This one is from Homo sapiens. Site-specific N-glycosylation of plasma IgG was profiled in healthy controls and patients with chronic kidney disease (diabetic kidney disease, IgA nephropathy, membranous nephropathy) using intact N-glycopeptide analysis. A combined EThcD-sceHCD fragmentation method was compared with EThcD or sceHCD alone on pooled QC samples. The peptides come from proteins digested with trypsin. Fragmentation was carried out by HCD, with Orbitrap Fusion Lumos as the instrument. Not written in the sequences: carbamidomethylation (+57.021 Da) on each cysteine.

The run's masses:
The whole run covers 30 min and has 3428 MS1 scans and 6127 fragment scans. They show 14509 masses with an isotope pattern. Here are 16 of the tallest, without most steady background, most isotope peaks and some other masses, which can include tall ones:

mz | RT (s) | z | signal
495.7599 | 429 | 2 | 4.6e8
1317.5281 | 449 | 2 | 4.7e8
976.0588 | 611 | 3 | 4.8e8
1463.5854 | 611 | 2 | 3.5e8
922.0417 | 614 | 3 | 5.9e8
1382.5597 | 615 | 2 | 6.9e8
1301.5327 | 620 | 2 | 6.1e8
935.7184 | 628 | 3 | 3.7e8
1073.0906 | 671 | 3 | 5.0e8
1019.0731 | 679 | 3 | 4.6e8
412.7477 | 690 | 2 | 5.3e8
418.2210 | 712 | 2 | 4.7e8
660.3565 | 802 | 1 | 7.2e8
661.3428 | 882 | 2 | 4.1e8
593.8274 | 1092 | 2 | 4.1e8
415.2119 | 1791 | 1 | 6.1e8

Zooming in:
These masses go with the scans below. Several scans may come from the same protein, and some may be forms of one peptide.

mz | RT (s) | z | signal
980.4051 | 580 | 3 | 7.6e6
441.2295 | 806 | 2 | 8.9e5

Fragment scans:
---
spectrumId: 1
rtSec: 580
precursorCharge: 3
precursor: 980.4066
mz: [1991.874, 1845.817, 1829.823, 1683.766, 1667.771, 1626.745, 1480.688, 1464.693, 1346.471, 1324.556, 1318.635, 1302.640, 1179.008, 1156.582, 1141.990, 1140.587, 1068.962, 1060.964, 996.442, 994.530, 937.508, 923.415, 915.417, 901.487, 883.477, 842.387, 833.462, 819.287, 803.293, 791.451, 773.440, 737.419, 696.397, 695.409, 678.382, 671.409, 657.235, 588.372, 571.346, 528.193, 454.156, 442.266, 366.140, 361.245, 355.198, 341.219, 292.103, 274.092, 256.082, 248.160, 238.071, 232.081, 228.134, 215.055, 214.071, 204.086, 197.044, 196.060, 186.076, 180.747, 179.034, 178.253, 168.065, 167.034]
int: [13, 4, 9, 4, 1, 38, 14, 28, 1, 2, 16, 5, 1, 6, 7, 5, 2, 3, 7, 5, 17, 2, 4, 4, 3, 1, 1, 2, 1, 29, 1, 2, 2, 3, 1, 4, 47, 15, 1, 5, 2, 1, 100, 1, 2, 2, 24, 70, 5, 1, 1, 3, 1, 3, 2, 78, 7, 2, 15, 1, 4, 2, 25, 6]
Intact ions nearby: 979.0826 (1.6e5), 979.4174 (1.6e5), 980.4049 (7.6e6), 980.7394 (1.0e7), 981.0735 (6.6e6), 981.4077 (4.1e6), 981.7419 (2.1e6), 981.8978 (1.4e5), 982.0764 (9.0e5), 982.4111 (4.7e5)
Marked peaks: no ion series assigned
Suggested sequence: unassigned

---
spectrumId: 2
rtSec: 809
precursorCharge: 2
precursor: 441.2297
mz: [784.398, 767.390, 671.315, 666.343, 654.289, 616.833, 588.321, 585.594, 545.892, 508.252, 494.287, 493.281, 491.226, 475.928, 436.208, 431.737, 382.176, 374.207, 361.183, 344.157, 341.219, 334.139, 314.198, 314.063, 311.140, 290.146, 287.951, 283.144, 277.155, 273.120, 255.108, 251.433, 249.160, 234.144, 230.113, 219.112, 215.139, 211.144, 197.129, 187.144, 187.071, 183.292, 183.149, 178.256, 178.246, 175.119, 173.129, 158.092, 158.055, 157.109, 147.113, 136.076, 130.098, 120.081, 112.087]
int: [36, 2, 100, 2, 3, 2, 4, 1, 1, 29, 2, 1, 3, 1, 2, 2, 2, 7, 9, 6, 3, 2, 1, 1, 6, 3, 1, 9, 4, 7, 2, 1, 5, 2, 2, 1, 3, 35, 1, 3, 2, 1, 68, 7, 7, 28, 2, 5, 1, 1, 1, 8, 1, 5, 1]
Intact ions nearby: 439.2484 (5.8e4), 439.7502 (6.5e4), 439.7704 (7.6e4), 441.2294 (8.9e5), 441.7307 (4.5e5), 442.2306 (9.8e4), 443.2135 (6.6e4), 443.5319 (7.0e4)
Marked peaks: 112.087 imm(R-17); 120.081 imm(F); 136.076 imm(Y); 157.109 y1-18; 158.092 y1-17; 175.119 y1; 183.149 a2; 187.071 int(AD); 211.144 b2; 219.112 int(FA); 249.160 int(LY-28); 273.120 y2-17; 277.155 int(LY); 283.144 int(YF-28); 290.146 y2; 311.140 int(YF); 334.139 int(FAD); 344.157 y3-17; 361.183 y3; 374.207 b3; 382.176 int(YFA); 491.226 y4-17; 508.252 y4; 654.289 y5-17; 671.315 y5; 784.398 y6
Suggested sequence: PLYFADR (0.99)
From: Annexin A2 (ANXA2, P07355)

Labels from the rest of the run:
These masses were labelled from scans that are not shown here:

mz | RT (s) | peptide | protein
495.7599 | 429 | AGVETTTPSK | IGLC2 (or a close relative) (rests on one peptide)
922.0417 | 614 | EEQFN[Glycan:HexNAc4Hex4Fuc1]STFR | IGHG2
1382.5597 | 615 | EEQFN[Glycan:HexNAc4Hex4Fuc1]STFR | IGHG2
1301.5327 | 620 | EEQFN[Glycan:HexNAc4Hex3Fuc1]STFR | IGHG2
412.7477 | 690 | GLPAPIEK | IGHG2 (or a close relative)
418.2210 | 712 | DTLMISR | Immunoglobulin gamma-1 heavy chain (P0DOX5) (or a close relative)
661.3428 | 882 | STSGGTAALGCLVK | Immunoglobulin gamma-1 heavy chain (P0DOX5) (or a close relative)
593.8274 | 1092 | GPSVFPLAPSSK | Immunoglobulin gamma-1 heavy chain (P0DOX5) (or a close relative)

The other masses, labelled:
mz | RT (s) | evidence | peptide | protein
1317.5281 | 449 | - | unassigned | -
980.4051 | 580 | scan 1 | unassigned | -
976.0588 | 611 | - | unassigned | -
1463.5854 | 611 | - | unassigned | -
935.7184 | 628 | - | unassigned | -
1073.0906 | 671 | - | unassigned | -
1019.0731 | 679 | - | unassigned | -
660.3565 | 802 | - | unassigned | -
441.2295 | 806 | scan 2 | PLYFADR | ANXA2
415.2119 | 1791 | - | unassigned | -